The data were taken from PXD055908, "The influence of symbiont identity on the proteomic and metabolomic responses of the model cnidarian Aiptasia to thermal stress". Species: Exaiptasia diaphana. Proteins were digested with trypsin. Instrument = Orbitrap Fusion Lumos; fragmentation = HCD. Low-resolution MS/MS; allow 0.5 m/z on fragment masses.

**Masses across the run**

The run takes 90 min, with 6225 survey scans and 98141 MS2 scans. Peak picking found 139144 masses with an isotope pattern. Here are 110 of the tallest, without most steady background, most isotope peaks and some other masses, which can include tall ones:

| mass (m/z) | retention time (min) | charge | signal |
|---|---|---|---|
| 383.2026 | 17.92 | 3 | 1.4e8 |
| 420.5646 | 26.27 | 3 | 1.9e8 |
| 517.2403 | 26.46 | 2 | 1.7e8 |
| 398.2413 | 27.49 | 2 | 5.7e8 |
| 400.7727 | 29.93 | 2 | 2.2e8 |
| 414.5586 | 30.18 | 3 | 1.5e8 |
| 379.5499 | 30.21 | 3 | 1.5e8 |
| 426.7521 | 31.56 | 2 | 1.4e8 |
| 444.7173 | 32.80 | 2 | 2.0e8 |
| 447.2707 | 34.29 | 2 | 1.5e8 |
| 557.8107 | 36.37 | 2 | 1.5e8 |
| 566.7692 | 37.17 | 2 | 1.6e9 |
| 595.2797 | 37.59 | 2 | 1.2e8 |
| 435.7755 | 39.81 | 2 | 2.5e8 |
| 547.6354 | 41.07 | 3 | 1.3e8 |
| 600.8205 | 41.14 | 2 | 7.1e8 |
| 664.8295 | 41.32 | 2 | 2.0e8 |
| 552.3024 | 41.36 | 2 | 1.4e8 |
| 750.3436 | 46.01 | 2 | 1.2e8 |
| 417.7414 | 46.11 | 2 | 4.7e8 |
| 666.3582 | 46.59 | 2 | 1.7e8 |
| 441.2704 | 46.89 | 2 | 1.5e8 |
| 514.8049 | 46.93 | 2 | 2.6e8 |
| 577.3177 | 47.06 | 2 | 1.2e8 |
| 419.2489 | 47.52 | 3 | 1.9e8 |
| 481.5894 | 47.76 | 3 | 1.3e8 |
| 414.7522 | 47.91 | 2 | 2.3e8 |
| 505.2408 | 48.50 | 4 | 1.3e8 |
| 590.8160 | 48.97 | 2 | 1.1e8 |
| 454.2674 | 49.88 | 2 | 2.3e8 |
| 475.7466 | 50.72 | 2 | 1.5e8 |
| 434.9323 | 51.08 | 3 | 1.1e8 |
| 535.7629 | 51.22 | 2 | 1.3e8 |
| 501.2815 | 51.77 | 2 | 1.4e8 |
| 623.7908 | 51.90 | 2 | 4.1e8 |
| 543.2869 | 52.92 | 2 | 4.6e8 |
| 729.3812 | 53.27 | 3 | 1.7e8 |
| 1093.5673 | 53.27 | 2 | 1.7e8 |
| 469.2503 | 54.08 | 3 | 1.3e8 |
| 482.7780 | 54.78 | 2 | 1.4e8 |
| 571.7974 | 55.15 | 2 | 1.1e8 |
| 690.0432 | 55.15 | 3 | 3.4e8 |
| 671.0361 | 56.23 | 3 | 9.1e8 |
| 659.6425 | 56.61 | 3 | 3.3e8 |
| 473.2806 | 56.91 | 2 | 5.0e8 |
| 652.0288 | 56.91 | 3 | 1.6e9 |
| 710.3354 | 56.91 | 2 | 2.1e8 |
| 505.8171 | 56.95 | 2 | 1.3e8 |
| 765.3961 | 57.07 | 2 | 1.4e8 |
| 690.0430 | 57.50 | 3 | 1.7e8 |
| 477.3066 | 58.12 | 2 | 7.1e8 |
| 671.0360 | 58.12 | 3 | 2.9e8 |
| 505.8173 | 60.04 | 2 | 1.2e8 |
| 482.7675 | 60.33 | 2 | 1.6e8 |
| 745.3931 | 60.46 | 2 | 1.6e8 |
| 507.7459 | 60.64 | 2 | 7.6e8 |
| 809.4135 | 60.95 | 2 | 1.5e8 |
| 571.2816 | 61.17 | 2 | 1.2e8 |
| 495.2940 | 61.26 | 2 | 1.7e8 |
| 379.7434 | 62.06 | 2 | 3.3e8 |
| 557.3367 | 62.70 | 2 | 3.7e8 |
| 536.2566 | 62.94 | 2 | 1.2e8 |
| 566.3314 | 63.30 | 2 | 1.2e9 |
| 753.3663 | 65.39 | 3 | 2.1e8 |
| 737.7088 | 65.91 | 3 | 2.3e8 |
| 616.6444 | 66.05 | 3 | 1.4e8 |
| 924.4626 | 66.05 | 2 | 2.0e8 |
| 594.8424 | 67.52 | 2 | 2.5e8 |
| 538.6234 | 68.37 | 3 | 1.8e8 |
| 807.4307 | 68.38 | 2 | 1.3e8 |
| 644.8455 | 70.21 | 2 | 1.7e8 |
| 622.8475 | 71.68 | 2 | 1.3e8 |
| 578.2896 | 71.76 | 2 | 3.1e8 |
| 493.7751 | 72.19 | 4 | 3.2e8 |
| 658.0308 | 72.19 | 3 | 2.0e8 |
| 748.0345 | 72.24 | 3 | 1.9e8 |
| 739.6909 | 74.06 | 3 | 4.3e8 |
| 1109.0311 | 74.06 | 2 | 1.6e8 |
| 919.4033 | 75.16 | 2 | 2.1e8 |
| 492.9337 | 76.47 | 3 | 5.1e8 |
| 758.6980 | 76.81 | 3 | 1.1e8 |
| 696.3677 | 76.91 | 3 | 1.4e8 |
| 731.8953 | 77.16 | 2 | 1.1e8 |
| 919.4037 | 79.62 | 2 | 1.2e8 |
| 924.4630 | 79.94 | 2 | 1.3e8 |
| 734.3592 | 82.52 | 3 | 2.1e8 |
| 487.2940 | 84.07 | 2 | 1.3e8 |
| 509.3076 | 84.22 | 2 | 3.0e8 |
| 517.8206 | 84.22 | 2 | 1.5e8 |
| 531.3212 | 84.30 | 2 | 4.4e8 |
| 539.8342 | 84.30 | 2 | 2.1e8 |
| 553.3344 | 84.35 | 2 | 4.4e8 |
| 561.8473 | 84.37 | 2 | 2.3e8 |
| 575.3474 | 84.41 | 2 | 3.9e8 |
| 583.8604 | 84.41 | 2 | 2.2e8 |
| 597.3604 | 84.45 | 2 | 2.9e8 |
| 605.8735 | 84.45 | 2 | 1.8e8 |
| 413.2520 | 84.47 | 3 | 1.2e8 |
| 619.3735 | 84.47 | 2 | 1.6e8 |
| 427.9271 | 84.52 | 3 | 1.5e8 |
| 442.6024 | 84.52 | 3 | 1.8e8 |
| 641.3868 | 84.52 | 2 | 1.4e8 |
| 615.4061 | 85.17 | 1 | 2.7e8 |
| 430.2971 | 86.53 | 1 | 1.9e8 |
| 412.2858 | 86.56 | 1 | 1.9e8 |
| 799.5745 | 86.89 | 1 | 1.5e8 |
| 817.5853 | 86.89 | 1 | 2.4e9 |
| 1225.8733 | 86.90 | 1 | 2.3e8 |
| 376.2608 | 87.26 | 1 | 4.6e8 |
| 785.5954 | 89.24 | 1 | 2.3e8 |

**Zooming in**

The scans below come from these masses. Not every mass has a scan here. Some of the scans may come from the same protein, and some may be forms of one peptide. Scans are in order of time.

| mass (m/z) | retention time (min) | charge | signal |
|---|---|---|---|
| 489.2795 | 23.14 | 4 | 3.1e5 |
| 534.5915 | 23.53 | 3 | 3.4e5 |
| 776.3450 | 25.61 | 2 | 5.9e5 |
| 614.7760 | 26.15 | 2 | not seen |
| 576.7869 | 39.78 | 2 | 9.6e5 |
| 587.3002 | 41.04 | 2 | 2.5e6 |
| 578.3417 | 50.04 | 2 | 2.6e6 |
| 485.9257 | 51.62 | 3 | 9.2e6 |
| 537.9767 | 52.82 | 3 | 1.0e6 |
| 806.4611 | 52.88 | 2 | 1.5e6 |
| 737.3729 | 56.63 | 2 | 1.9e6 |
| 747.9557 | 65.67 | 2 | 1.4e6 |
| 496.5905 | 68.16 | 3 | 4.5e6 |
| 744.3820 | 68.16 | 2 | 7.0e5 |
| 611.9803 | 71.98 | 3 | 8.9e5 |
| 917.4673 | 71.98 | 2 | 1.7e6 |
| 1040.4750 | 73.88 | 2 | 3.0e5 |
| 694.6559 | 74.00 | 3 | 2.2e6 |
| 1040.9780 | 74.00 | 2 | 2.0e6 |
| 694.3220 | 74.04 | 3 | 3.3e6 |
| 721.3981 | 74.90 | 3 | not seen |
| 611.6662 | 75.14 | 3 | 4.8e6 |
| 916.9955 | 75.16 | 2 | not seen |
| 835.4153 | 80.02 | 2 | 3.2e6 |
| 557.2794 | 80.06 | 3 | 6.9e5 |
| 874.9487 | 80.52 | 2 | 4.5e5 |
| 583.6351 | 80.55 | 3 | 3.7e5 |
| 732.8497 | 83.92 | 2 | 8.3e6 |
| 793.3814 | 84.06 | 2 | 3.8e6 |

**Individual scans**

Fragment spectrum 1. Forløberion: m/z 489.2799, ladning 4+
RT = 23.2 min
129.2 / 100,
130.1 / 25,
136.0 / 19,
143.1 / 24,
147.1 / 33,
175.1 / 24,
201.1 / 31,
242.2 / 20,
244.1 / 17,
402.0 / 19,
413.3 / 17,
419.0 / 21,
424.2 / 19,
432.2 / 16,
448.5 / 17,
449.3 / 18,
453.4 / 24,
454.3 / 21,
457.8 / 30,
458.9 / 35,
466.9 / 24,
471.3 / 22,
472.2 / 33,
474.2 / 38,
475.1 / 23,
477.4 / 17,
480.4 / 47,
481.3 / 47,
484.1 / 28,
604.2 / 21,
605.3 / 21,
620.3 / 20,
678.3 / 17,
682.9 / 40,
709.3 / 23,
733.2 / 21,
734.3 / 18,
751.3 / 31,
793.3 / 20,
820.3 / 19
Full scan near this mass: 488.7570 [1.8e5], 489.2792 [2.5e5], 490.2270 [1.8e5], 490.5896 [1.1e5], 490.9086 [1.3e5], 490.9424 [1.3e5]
Fragment ions: none
Peptide call: no peptide assigned

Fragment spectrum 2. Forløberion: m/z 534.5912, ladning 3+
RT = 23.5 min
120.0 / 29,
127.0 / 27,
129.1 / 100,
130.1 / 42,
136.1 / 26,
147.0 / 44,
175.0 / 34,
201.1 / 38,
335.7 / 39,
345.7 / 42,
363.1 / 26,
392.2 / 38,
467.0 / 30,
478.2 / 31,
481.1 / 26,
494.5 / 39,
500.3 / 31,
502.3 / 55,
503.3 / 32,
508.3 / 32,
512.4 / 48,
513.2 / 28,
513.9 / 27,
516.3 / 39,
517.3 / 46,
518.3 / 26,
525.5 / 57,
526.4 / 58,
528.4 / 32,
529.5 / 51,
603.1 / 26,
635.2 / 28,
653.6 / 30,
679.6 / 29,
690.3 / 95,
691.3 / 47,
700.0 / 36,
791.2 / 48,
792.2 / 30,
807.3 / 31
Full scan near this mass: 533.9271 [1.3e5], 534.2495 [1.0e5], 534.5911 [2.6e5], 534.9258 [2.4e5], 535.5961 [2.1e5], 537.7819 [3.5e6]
Fragment ions: 147.0 y1 +K, 363.1 y3 +SE, 478.2 y4 +D, 690.3 y6 +PD, 791.2 y7 +T, 526.4 y9²⁺ +FI, 129.1 y1-H2O, 120.0 F immonium, 691.3 y6 iso1, 792.2 y7 iso1
Peptide call: (cam)-NKGHGFITPDDSEK, speculative, 35% / NKGH(cam)GFITPDDSEK, speculative, 30% / none of these, speculative, 35%
These differ only in where the modification sits.
Protein: CSD domain-containing protein (A0A913Y8L5), if the peptide is right

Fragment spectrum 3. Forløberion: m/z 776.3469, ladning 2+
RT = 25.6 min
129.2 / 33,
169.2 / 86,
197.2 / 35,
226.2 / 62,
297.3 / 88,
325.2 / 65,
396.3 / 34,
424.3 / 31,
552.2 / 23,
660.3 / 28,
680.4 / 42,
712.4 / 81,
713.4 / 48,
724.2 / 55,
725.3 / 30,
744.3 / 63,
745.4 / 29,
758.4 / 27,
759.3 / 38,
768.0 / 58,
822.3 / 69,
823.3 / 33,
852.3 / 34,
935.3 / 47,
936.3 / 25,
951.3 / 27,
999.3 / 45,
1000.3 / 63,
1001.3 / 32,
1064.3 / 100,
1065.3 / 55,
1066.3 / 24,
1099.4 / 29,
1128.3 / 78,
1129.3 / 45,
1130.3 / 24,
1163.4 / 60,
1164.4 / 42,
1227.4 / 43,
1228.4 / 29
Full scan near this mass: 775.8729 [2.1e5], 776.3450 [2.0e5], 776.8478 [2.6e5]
Fragment ions: 552.2 y4, 724.2 y6 +GD, 852.3 y7 +Q, 999.3 y8 +M(ox), 1128.3 y9 +E, 1227.4 y10 +V, 712.4 y12²⁺ +PV, 325.2 b4, 424.3 b5 +V, 1000.3 b10, 725.3 y6 iso1, 1001.3 b10 iso1, 1228.4 y10 iso1
Peptide call: AGPVVEM(ox)QGDEM(ox)TR, firm, 99%
Protein: Isocitrate dehydrogenase [NADP] (A0A913XRP4)

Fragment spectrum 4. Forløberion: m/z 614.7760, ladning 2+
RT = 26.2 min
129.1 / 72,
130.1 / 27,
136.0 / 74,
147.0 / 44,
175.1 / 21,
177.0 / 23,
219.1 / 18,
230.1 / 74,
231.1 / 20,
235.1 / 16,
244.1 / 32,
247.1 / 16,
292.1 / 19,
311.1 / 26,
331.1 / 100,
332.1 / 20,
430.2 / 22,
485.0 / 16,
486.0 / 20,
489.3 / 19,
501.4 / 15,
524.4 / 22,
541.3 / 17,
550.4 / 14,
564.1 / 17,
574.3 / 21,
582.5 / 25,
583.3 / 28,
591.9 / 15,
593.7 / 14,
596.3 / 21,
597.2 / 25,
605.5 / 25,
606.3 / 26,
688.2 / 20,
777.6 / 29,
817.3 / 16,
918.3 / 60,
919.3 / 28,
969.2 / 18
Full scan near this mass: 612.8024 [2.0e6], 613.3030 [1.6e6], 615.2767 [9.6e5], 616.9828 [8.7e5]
Fragment ions: 147.0 y1 +K, 331.1 y3 +PS, 430.2 y4 +V, 688.2 y6 +EE, 817.3 y7 +E, 918.3 y8 +T, 311.1 b2 +YM(ox), 129.1 y1-H2O, 541.3 y5-H2O or b4, 919.3 y8 iso1
Peptide call: YM(ox)TEEEVPSK, good, 95%
Protein: Uncharacterized protein (A0A913X1R2)

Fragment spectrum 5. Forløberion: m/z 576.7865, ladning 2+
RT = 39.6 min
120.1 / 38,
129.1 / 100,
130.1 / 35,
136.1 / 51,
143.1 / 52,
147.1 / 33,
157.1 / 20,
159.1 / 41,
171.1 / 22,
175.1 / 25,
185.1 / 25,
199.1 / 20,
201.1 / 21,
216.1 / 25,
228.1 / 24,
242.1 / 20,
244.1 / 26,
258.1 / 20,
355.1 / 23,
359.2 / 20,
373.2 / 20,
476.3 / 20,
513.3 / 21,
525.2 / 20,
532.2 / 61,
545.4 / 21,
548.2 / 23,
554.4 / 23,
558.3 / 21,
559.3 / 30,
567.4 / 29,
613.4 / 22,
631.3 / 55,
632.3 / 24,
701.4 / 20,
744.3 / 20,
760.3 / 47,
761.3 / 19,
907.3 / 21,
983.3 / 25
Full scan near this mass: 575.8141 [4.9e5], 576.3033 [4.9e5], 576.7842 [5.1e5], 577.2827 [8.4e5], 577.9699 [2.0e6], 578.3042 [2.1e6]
Fragment ions: 175.1 y1 +R, 532.2 y5, 631.3 y6 +V, 760.3 y7 +E, 907.3 y8 +F, 159.1 b2 +TG, 157.1 y1-H2O, 613.4 y6-H2O, 228.1 b3-H2O, 120.1 F immonium, 632.3 y6 iso1, 761.3 y7 iso1
Peptide call: TGSFEVSVNGR, firm, 99%
Protein: Selenoprotein W (A0A913YJG5)

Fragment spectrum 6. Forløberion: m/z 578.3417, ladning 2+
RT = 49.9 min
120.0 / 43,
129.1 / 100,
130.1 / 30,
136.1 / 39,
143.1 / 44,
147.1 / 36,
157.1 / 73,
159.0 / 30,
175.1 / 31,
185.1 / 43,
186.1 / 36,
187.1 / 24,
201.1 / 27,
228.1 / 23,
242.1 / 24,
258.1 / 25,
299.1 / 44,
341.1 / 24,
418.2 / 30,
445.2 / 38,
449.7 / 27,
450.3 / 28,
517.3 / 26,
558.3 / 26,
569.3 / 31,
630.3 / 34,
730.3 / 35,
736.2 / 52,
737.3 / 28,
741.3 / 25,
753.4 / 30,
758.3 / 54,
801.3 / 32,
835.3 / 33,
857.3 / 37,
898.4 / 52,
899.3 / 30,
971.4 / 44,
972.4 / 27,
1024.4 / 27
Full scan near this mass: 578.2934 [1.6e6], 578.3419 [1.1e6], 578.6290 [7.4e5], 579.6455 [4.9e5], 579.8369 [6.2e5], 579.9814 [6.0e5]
Fragment ions: 147.1 y1 +K, 418.2 y4 +AAE, 517.3 y5 +V, 630.3 y6 +L, 758.3 y7 +Q, 857.3 y8 +V, 971.4 y9 +N, 185.1 b2 +AL, 299.1 b3 +N, 129.1 y1-H2O, 258.1 y2-H2O, 741.3 y7-NH3, 157.1 a2, 569.3 parent-H2O²⁺, 972.4 y9 iso1
Peptide call: ALNVQLVAAEK, firm, 99%
Protein: Guanylate kinase/L-type calcium channel beta subunit domain-containing protein (A0A913WRJ7)

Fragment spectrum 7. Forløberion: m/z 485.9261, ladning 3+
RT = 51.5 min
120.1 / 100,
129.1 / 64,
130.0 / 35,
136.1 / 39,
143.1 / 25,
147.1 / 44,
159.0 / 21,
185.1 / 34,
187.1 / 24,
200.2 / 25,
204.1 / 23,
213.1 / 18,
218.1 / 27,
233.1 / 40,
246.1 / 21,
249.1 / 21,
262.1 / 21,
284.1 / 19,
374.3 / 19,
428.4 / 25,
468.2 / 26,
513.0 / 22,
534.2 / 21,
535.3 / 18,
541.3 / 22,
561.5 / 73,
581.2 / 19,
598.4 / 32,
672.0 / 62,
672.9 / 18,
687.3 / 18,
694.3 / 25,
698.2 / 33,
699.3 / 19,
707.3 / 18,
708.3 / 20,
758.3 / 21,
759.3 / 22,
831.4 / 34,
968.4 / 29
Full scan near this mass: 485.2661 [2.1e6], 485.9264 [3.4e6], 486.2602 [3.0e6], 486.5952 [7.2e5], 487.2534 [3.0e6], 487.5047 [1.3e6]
Fragment ions: 147.1 y1 +K, 218.1 y2 +A, 159.0 y3²⁺ +V, 374.3 y4 +G, 831.4 y8, 968.4 y9 +H, 541.3 y10²⁺ +L, 598.4 y11²⁺ +N, 672.0 y12²⁺ +F, 129.1 y1-H2O, 200.2 y2-H2O, 468.2 b8-H2O²⁺, 561.5 b10-H2O²⁺, 233.1 a2, 120.1 F immonium
Peptide call: LFNLHDVNEGVAK, firm, 99%
Protein: Uncharacterized protein (A0A913X1R2)

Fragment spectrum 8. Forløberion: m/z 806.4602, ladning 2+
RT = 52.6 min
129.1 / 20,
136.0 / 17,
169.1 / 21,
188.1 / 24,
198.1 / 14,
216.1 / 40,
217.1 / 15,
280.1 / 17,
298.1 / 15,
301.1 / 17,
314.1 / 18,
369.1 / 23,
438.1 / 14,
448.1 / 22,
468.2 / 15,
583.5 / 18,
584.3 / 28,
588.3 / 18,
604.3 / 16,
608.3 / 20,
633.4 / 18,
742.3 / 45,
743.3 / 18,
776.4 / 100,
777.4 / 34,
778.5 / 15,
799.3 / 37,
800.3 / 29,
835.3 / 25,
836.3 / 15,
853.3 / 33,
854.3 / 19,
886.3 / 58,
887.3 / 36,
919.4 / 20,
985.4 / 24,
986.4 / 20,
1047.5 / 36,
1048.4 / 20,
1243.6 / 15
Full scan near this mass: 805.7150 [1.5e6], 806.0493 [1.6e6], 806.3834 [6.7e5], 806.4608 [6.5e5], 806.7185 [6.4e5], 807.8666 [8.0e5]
Fragment ions: 776.4 y8, 1047.5 y11 +TAV, 1243.6 y13 +PV, 742.3 y16²⁺ +APA, 298.1 b3 +EAP, 369.1 b4 +A, 129.1 y1-H2O, 280.1 b3-H2O, 448.1 b5-H2O, 438.1 a5 or y9²⁺, 777.4 y8 iso1, 1048.4 y11 iso1
Peptide call: EAPAPVTAVPPAPVAPK, good, 90%
Protein: Uncharacterized protein (A0A913X1R2)

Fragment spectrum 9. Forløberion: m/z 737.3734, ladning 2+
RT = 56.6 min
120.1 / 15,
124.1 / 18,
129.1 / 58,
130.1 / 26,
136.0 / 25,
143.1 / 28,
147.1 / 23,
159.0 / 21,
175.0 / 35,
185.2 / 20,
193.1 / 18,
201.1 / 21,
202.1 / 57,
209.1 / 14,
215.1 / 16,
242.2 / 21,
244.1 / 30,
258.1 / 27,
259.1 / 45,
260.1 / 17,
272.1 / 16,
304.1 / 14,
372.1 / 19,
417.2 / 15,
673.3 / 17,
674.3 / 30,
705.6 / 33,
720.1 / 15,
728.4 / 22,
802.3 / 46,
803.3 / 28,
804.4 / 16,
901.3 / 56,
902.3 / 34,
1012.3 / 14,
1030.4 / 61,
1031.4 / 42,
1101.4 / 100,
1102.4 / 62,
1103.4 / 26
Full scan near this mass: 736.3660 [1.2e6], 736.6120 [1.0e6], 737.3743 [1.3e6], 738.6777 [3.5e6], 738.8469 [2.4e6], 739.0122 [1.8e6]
Fragment ions: 175.0 y1 +R, 304.1 y2 +E, 417.2 y3 +I, 674.3 y5 +QE, 802.3 y6 +Q, 901.3 y7 +V, 1030.4 y8 +E, 1101.4 y9 +A, 202.1 b2 +NS, 259.1 b3 +G, 372.1 b4 +L, 1012.3 y8-H2O, 185.2 b2-NH3, 242.2 b3-NH3, 803.3 y6 iso1, 902.3 y7 iso1, 1031.4 y8 iso1, 1102.4 y9 iso1
Peptide call: NSGLAEVQQEIER selected as M+1, firm, 99%
Protein: Guanylate kinase/L-type calcium channel beta subunit domain-containing protein (A0A913WRJ7)

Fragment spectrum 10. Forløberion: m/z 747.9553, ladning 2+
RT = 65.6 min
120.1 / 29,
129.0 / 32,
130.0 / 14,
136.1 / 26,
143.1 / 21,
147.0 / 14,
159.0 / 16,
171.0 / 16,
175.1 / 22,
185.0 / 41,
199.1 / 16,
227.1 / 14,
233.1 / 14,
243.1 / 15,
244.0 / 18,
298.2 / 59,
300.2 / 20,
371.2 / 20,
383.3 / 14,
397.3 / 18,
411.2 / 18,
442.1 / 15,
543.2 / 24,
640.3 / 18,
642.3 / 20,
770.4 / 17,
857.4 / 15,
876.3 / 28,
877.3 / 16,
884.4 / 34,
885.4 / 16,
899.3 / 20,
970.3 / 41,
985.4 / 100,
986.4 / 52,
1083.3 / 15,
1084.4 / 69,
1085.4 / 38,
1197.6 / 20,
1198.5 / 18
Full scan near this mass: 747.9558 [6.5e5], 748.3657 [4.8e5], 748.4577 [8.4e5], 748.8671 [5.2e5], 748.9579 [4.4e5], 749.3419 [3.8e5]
Fragment ions: 175.1 y1 +R, 371.2 y3 +PV, 442.1 y4 +A, 543.2 y5 +T, 642.3 y6 +V, 770.4 y7 +Q, 884.4 y8 +N, 985.4 y9 +T, 1084.4 y10 +V, 1197.6 y11 +L, 185.0 b2 +LA, 298.2 b3 +L, 411.2 b4 +L, 383.3 a4, 885.4 y8 iso1, 986.4 y9 iso1, 1085.4 y10 iso1, 1198.5 y11 iso1
Peptide call: LALLVTNQVTAPVR, firm, 99%
Protein: glycogenin glucosyltransferase (A0A913XCN0)

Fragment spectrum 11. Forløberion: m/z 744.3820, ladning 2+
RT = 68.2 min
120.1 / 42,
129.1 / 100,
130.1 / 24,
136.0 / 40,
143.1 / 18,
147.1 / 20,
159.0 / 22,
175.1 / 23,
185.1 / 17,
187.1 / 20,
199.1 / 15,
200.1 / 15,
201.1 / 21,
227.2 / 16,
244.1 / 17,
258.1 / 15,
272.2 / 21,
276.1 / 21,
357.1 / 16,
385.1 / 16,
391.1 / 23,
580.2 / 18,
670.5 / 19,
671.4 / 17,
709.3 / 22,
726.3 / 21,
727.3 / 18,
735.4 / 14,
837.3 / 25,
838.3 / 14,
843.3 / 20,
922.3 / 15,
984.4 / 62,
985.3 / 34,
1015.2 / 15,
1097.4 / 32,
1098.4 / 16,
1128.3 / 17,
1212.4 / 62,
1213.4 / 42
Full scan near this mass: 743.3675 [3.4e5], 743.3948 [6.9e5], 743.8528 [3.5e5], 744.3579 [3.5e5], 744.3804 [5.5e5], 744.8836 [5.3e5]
Fragment ions: 175.1 y1 +R, 580.2 y4 +IYE, 709.3 y5 +E, 837.3 y6 +Q, 984.4 y7 +F, 1097.4 y8 +I, 1212.4 y9 +D, 276.1 b2 +FK, 391.1 b3 +D, 258.1 b2-H2O, 735.4 parent-H2O²⁺, 136.0 Y immonium, 838.3 y6 iso1, 985.3 y7 iso1, 1098.4 y8 iso1, 1213.4 y9 iso1
Peptide call: FKDIFQEIYER, firm, 99%
Protein: Isocitrate dehydrogenase [NADP] (A0A913XRP4)

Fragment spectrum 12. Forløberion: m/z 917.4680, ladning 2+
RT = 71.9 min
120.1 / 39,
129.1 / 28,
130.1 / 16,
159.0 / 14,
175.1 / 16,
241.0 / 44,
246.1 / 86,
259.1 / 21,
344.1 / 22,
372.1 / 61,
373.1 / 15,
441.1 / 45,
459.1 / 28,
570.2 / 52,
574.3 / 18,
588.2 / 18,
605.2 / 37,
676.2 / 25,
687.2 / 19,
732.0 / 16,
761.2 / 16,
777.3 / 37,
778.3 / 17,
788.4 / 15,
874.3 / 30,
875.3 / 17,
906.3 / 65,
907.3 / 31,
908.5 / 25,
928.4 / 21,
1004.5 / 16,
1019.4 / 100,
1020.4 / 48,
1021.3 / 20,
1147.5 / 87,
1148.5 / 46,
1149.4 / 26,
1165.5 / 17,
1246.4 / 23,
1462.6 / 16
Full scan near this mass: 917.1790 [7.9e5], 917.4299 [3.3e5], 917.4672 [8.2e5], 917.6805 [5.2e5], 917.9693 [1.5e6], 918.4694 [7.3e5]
Fragment ions: 175.1 y1 +R, 246.1 y2 +A, 605.2 y5 +PFD, 676.2 y6 +A, 777.3 y7 +T, 906.3 y8 +E, 1019.4 y9 +L, 1147.5 y10 +K, 574.3 y10²⁺, 1246.4 y11 +V, 1462.6 y13 +SE, 732.0 y13²⁺, 788.4 y14²⁺ +I, 259.1 b2 +(ac)-SE, 372.1 b3 +I, 459.1 b4 +S, 588.2 b5 +E, 687.2 b6 +V, 928.4 b8 +KL, 241.0 b2-H2O, 441.1 b4-H2O, 570.2 b5-H2O, 344.1 a3, 120.1 F immonium, 373.1 b3 iso1, 778.3 y7 iso1, 907.3 y8 iso1, 1020.4 y9 iso1, 1148.5 y10 iso1
Peptide call: (ac)-SEISEVKLETAPFDAR, firm, 99%
Protein: Cytochrome c oxidase subunit (A0A913Y9A2)

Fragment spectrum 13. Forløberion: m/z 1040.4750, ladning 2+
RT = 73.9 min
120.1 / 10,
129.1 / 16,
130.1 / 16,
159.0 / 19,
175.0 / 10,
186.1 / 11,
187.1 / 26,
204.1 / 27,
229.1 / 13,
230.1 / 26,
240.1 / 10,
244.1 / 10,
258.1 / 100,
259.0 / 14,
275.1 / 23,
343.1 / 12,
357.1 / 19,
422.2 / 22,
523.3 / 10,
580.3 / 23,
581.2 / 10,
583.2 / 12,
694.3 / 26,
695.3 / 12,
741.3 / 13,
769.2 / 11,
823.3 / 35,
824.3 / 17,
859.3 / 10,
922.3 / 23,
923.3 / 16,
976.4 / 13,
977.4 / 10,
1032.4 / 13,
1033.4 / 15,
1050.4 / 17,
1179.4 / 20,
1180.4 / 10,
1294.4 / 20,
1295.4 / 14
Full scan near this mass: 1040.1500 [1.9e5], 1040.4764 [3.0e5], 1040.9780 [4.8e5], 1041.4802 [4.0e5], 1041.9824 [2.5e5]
Fragment ions: 204.1 y2 +GK, 275.1 y3 +A, 422.2 y4 +F, 523.3 y5 +T, 580.3 y6 +G, 694.3 y7 +N, 823.3 y8 +E, 922.3 y9 +V, 1050.4 y10 +Q, 1179.4 y11 +E, 1294.4 y12 +D, 741.3 y13²⁺ +W, 258.1 b2 +AW, 357.1 b3 +V, 129.1 y1-H2O, 130.1 y1-NH3, 186.1 y2-H2O, 187.1 y2-NH3, 1033.4 y10-NH3, 240.1 b2-H2O, 583.2 b5-NH3, 769.2 b6-NH3, 230.1 a2, 120.1 F immonium, 159.0 W immonium, 581.2 y6 iso1, 695.3 y7 iso1, 824.3 y8 iso1, 923.3 y9 iso1, 1180.4 y11 iso1, 1295.4 y12 iso1
Peptide call: AWVENWDEQVENGTFAGK, firm, 99%
Protein: Cytochrome c oxidase subunit (A0A913Y9A2)

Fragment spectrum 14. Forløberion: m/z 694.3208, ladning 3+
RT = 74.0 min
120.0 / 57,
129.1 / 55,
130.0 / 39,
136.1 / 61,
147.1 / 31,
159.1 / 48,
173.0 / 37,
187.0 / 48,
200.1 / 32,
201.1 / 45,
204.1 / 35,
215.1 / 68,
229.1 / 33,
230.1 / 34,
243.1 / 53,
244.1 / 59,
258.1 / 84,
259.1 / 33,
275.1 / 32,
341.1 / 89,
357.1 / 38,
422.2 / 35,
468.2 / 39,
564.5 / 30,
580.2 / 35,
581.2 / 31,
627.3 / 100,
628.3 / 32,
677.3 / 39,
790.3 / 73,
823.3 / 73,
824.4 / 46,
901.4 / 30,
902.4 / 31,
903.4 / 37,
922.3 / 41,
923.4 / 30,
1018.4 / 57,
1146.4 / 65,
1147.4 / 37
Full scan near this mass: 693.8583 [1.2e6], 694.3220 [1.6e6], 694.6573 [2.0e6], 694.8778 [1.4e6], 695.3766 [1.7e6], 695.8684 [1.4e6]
Fragment ions: 147.1 y1 +K, 204.1 y2 +G, 275.1 y3 +A, 422.2 y4 +F, 580.2 y6 +GT, 823.3 y8 +EN, 922.3 y9 +V, 258.1 b2 +AW, 357.1 b3 +V, 901.4 b7, 903.4 b15²⁺, 129.1 y1-H2O, 230.1 a2, 120.0 F immonium, 159.1 W immonium, 824.4 y8 iso1, 923.4 y9 iso1
Peptide call: AWVENWDEQVENGTFAGK selected as M+1, firm, 98%
Protein: Cytochrome c oxidase subunit (A0A913Y9A2)

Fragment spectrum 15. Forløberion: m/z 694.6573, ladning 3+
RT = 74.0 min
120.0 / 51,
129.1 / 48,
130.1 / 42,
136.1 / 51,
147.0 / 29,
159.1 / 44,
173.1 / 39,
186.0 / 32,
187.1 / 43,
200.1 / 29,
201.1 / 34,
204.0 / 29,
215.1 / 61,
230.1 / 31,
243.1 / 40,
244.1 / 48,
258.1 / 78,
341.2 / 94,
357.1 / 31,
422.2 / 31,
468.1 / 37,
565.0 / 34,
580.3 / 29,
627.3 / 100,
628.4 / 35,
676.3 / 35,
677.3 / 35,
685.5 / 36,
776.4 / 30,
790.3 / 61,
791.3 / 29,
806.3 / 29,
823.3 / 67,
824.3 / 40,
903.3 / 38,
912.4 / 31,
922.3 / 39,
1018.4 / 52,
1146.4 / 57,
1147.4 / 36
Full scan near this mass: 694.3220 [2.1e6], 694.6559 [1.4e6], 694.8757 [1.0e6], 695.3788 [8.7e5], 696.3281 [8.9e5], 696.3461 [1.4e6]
Fragment ions: 147.0 y1 +K, 204.0 y2 +G, 422.2 y4 +FA, 580.3 y6 +GT, 823.3 y8 +EN, 922.3 y9 +V, 912.4 y16²⁺, 258.1 b2 +AW, 357.1 b3 +V, 903.3 b15²⁺, 129.1 y1-H2O, 186.0 y2-H2O, 806.3 y8-NH3, 468.1 b4-H2O, 230.1 a2, 120.0 F immonium, 159.1 W immonium, 824.3 y8 iso1
Peptide call: AWVENWDEQVENGTFAGK selected as M+2, good, 90%
Protein: Cytochrome c oxidase subunit (A0A913Y9A2)

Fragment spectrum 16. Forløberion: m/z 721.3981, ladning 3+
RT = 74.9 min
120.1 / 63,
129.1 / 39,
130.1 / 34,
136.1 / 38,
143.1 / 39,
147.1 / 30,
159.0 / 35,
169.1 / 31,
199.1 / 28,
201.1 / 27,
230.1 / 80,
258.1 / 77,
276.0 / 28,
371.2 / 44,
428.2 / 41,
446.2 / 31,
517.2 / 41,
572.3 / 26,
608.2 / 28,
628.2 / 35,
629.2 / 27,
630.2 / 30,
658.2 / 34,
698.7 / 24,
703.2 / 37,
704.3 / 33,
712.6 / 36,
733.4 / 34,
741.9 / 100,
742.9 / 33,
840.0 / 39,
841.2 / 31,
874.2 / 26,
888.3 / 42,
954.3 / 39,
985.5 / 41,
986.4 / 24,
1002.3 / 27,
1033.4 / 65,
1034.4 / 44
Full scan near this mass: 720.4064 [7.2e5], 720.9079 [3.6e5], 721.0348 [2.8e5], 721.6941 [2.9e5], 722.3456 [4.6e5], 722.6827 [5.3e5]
Fragment ions: none
Peptide call: not identified

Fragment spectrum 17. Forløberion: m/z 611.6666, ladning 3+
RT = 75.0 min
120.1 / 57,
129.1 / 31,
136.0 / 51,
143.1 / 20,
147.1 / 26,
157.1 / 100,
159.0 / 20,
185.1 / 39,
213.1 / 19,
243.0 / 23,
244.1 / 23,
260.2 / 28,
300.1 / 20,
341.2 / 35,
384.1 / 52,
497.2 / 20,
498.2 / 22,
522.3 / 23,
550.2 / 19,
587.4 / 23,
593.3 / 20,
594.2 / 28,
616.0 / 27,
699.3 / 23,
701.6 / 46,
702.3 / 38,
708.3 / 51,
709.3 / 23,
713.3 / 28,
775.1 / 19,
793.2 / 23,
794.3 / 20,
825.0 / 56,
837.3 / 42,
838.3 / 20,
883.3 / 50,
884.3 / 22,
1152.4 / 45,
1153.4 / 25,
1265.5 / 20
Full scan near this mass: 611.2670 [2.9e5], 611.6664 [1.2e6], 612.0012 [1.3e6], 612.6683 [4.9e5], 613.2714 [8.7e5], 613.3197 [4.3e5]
Fragment ions: 147.1 y1 +K, 260.2 y2 +L, 522.3 y4 +YV, 708.3 y6 +GE, 837.3 y7 +E, 1152.4 y10 +SDI, 1265.5 y11 +I, 701.6 y12²⁺ +H, 825.0 y14²⁺ +FV, 185.1 b2 +AI, 883.3 b8, 129.1 y1-H2O, 243.0 y2-NH3, 550.2 b5-H2O, 157.1 a2, 341.2 y3-H2O or b6²⁺, 120.1 F immonium, 136.0 Y immonium, 709.3 y6 iso1, 838.3 y7 iso1, 884.3 b8 iso1, 1153.4 y10 iso1
Peptide call: AIFVHISDIEGEYVLK, firm, 99%
Protein: CSD domain-containing protein (A0A913Y8L5)

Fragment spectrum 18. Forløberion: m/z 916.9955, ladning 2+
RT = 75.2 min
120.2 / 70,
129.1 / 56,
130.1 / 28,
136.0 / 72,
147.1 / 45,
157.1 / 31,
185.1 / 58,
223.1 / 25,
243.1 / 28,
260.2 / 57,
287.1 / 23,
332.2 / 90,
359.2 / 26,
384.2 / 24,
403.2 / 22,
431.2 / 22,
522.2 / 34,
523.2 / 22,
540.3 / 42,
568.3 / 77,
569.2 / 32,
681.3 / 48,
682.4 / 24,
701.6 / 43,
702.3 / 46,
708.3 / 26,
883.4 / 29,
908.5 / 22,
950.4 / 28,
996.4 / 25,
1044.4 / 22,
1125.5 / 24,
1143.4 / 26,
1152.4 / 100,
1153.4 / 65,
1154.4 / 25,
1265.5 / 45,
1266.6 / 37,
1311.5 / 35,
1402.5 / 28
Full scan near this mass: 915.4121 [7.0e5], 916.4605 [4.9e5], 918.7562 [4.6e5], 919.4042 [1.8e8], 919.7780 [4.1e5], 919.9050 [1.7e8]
The same neutral mass as scan 17, in a different charge state and at about the same time. Shared peaks include scan 17's b2, b8, y1, y2, y4, y6, y10 and y11.
Fragment ions: 147.1 y1 +K, 260.2 y2 +L, 359.2 y3 +V, 522.2 y4 +Y, 708.3 y6 +GE, 950.4 y8 +IE, 1152.4 y10 +SD, 1265.5 y11 +I, 1402.5 y12 +H, 702.3 y12²⁺, 185.1 b2 +AI, 332.2 b3 +F, 431.2 b4 +V, 568.3 b5 +H, 681.3 b6 +I, 883.4 b8 +SD, 996.4 b9 +I, 1125.5 b10 +E, 1311.5 b12 +GE, 129.1 y1-H2O, 243.1 y2-NH3, 157.1 a2, 403.2 a4, 540.3 a5, 120.2 F immonium, 136.0 Y immonium, 569.2 b5 iso1, 682.4 b6 iso1, 1153.4 y10 iso1, 1266.6 y11 iso1
Peptide call: AIFVHISDIEGEYVLK, firm, 99%
Protein: CSD domain-containing protein (A0A913Y8L5)

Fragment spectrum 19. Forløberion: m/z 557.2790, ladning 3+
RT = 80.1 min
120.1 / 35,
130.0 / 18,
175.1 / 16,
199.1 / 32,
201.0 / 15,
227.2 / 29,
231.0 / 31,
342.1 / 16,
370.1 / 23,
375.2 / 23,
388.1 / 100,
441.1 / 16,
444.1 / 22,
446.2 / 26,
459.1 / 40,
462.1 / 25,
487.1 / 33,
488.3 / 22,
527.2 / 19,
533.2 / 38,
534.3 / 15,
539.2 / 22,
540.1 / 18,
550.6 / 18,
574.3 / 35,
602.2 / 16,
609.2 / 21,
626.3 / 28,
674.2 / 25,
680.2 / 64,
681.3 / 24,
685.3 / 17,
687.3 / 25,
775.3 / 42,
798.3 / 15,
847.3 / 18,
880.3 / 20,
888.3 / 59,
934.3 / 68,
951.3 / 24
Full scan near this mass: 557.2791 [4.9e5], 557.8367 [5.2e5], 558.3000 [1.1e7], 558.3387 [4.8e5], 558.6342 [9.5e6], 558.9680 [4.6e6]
Fragment ions: 175.1 y1 +R, 462.1 y3 +WT, 533.2 y4 +A, 680.2 y5 +F, 880.3 y7 +SI, 441.1 y7²⁺, 951.3 y8 +A, 626.3 y11²⁺ +NSV, 231.0 b2 +ET, 444.1 y3-H2O, 775.3 y6-H2O, 602.2 b6-H2O, 120.1 F immonium, 534.3 y4 iso1, 681.3 y5 iso1
Peptide call: ETSTNSVASIFAWTR, firm, 99%
Protein: Isocitrate dehydrogenase [NADP] (A0A913XRP4)

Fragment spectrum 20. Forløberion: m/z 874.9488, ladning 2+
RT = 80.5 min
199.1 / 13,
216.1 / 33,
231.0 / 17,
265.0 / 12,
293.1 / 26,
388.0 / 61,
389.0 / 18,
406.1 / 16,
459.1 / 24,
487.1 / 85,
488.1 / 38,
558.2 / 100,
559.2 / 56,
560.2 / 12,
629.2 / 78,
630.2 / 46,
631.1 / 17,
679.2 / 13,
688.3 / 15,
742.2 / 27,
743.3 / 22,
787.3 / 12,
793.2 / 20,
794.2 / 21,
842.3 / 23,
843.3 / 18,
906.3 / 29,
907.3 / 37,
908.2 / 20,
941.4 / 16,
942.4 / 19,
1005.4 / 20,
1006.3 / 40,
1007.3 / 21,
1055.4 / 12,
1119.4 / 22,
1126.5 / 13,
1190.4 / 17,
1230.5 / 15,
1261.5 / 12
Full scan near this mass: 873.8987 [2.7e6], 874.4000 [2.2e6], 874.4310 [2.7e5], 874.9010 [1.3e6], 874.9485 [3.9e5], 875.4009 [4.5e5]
Fragment ions: 688.3 y6, 787.3 y7 +V, 459.1 y8²⁺ +E, 1230.5 y10 +WQ, 293.1 b2 +EY, 406.1 b3 +I, 388.0 b3-H2O, 265.0 a2, 389.0 b3-H2O iso1
Peptide call: EYIIWQEVVDNNVK, good, 90%
Protein: beta-N-acetylhexosaminidase (A0A913YGA7)

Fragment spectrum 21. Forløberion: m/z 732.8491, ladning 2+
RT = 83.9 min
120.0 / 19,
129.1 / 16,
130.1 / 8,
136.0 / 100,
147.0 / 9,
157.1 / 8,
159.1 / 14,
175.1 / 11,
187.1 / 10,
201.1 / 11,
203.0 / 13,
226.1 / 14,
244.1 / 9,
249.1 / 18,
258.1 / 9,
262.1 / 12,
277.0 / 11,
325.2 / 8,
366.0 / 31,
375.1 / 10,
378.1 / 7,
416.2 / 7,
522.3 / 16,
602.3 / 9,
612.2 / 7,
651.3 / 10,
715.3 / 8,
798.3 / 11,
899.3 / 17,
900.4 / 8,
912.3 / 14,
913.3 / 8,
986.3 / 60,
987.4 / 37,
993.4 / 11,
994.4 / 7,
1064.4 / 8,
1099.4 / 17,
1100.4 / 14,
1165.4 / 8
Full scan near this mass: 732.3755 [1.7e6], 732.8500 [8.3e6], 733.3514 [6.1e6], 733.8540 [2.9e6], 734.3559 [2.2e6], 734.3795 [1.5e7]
Fragment ions: 147.0 y1 +K, 262.1 y2 +D, 375.1 y3 +L, 522.3 y4 +F, 651.3 y5 +E, 798.3 y6 +F, 899.3 y7 +T, 986.3 y8 +S, 1099.4 y9 +L, 203.0 b2 +SD, 366.0 b3 +Y, 129.1 y1-H2O, 244.1 y2-H2O, 175.1 a2, 120.0 F immonium, 136.0 Y immonium, 900.4 y7 iso1, 987.4 y8 iso1, 1100.4 y9 iso1
Peptide call: SDYLSTFEFLDK, firm, 99%
Protein: Isocitrate dehydrogenase [NADP] (A0A913XRP4)

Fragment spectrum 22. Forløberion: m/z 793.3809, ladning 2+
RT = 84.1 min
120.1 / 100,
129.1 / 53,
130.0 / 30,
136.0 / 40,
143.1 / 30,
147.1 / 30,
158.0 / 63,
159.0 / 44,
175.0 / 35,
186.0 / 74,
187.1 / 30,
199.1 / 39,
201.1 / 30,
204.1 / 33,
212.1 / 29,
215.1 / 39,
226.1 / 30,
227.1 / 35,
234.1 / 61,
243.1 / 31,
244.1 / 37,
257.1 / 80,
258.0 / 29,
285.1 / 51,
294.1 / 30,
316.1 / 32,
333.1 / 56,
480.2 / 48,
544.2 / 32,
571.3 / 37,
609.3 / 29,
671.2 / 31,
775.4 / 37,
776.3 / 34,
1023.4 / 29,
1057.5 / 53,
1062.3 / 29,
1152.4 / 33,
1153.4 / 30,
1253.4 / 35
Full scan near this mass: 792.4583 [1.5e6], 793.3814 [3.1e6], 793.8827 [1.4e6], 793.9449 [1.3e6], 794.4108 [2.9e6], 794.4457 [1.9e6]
Fragment ions: none
Peptide call: none found

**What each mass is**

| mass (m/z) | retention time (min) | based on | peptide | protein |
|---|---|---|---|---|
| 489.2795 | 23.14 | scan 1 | unknown | - |
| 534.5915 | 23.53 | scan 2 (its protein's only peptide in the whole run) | (cam)-NKGHGFITPDDSEK (only a guess) | CSD domain-containing protein (A0A913Y8L5), if the peptide is right (rests on one peptide) |
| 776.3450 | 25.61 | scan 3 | AGPVVEM(ox)QGDEM(ox)TR | Isocitrate dehydrogenase [NADP] (A0A913XRP4) |
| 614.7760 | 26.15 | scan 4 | YM(ox)TEEEVPSK | Uncharacterized protein (A0A913X1R2) |
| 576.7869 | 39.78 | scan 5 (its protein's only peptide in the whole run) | TGSFEVSVNGR | Selenoprotein W (A0A913YJG5) (rests on one peptide) |
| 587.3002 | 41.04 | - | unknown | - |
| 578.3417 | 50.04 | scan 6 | ALNVQLVAAEK | Guanylate kinase/L-type calcium channel beta subunit domain-containing protein (A0A913WRJ7) |
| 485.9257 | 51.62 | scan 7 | LFNLHDVNEGVAK | Uncharacterized protein (A0A913X1R2) |
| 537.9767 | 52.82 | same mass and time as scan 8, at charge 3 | EAPAPVTAVPPAPVAPK | Uncharacterized protein (A0A913X1R2) |
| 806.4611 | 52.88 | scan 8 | EAPAPVTAVPPAPVAPK | Uncharacterized protein (A0A913X1R2) |
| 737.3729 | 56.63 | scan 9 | NSGLAEVQQEIER selected as M+1 | Guanylate kinase/L-type calcium channel beta subunit domain-containing protein (A0A913WRJ7) |
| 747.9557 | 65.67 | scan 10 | LALLVTNQVTAPVR | glycogenin glucosyltransferase (A0A913XCN0) |
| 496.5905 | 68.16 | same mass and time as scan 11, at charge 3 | FKDIFQEIYER | Isocitrate dehydrogenase [NADP] (A0A913XRP4) |
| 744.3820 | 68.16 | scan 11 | FKDIFQEIYER | Isocitrate dehydrogenase [NADP] (A0A913XRP4) |
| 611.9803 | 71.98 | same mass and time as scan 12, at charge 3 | (ac)-SEISEVKLETAPFDAR | Cytochrome c oxidase subunit (A0A913Y9A2) |
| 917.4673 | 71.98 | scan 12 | (ac)-SEISEVKLETAPFDAR | Cytochrome c oxidase subunit (A0A913Y9A2) |
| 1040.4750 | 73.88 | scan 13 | AWVENWDEQVENGTFAGK | Cytochrome c oxidase subunit (A0A913Y9A2) |
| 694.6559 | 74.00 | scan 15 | AWVENWDEQVENGTFAGK selected as M+2 | Cytochrome c oxidase subunit (A0A913Y9A2) |
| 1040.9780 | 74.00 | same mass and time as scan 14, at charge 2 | AWVENWDEQVENGTFAGK selected as M+1 | Cytochrome c oxidase subunit (A0A913Y9A2) |
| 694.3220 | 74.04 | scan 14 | AWVENWDEQVENGTFAGK selected as M+1 | Cytochrome c oxidase subunit (A0A913Y9A2) |
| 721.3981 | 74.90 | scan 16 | unknown | - |
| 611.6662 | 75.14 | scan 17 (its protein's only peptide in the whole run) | AIFVHISDIEGEYVLK | CSD domain-containing protein (A0A913Y8L5) (rests on one peptide) |
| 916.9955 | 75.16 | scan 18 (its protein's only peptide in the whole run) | AIFVHISDIEGEYVLK | CSD domain-containing protein (A0A913Y8L5) (rests on one peptide) |
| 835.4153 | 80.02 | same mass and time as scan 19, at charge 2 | ETSTNSVASIFAWTR | Isocitrate dehydrogenase [NADP] (A0A913XRP4) |
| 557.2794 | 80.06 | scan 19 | ETSTNSVASIFAWTR | Isocitrate dehydrogenase [NADP] (A0A913XRP4) |
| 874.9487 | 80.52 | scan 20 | EYIIWQEVVDNNVK | beta-N-acetylhexosaminidase (A0A913YGA7) |
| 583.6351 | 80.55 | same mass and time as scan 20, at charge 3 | EYIIWQEVVDNNVK | beta-N-acetylhexosaminidase (A0A913YGA7) |
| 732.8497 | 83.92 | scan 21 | SDYLSTFEFLDK | Isocitrate dehydrogenase [NADP] (A0A913XRP4) |
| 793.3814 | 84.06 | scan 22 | unknown | - |

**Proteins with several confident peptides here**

- Scans 3, 11, 19 and 21: 4 peptides of Isocitrate dehydrogenase [NADP] (A0A913XRP4). These scans cover residues 6-19, 211-221, 313-327 and 378-389 of its 402 residues.
- Scans 4, 7 and 8: 3 peptides of Uncharacterized protein (A0A913X1R2). These scans cover residues 94-103, 114-130 and 225-237 of its 318 residues.
- Scans 6 and 9: 2 peptides of Guanylate kinase/L-type calcium channel beta subunit domain-containing protein (A0A913WRJ7). These scans cover residues 337-349 and 407-417 of its 486 residues.
- Scans 12, 13, 14 and 15: 2 peptides of Cytochrome c oxidase subunit (A0A913Y9A2). These scans cover residues 2-17 and 62-79 of its 80 residues.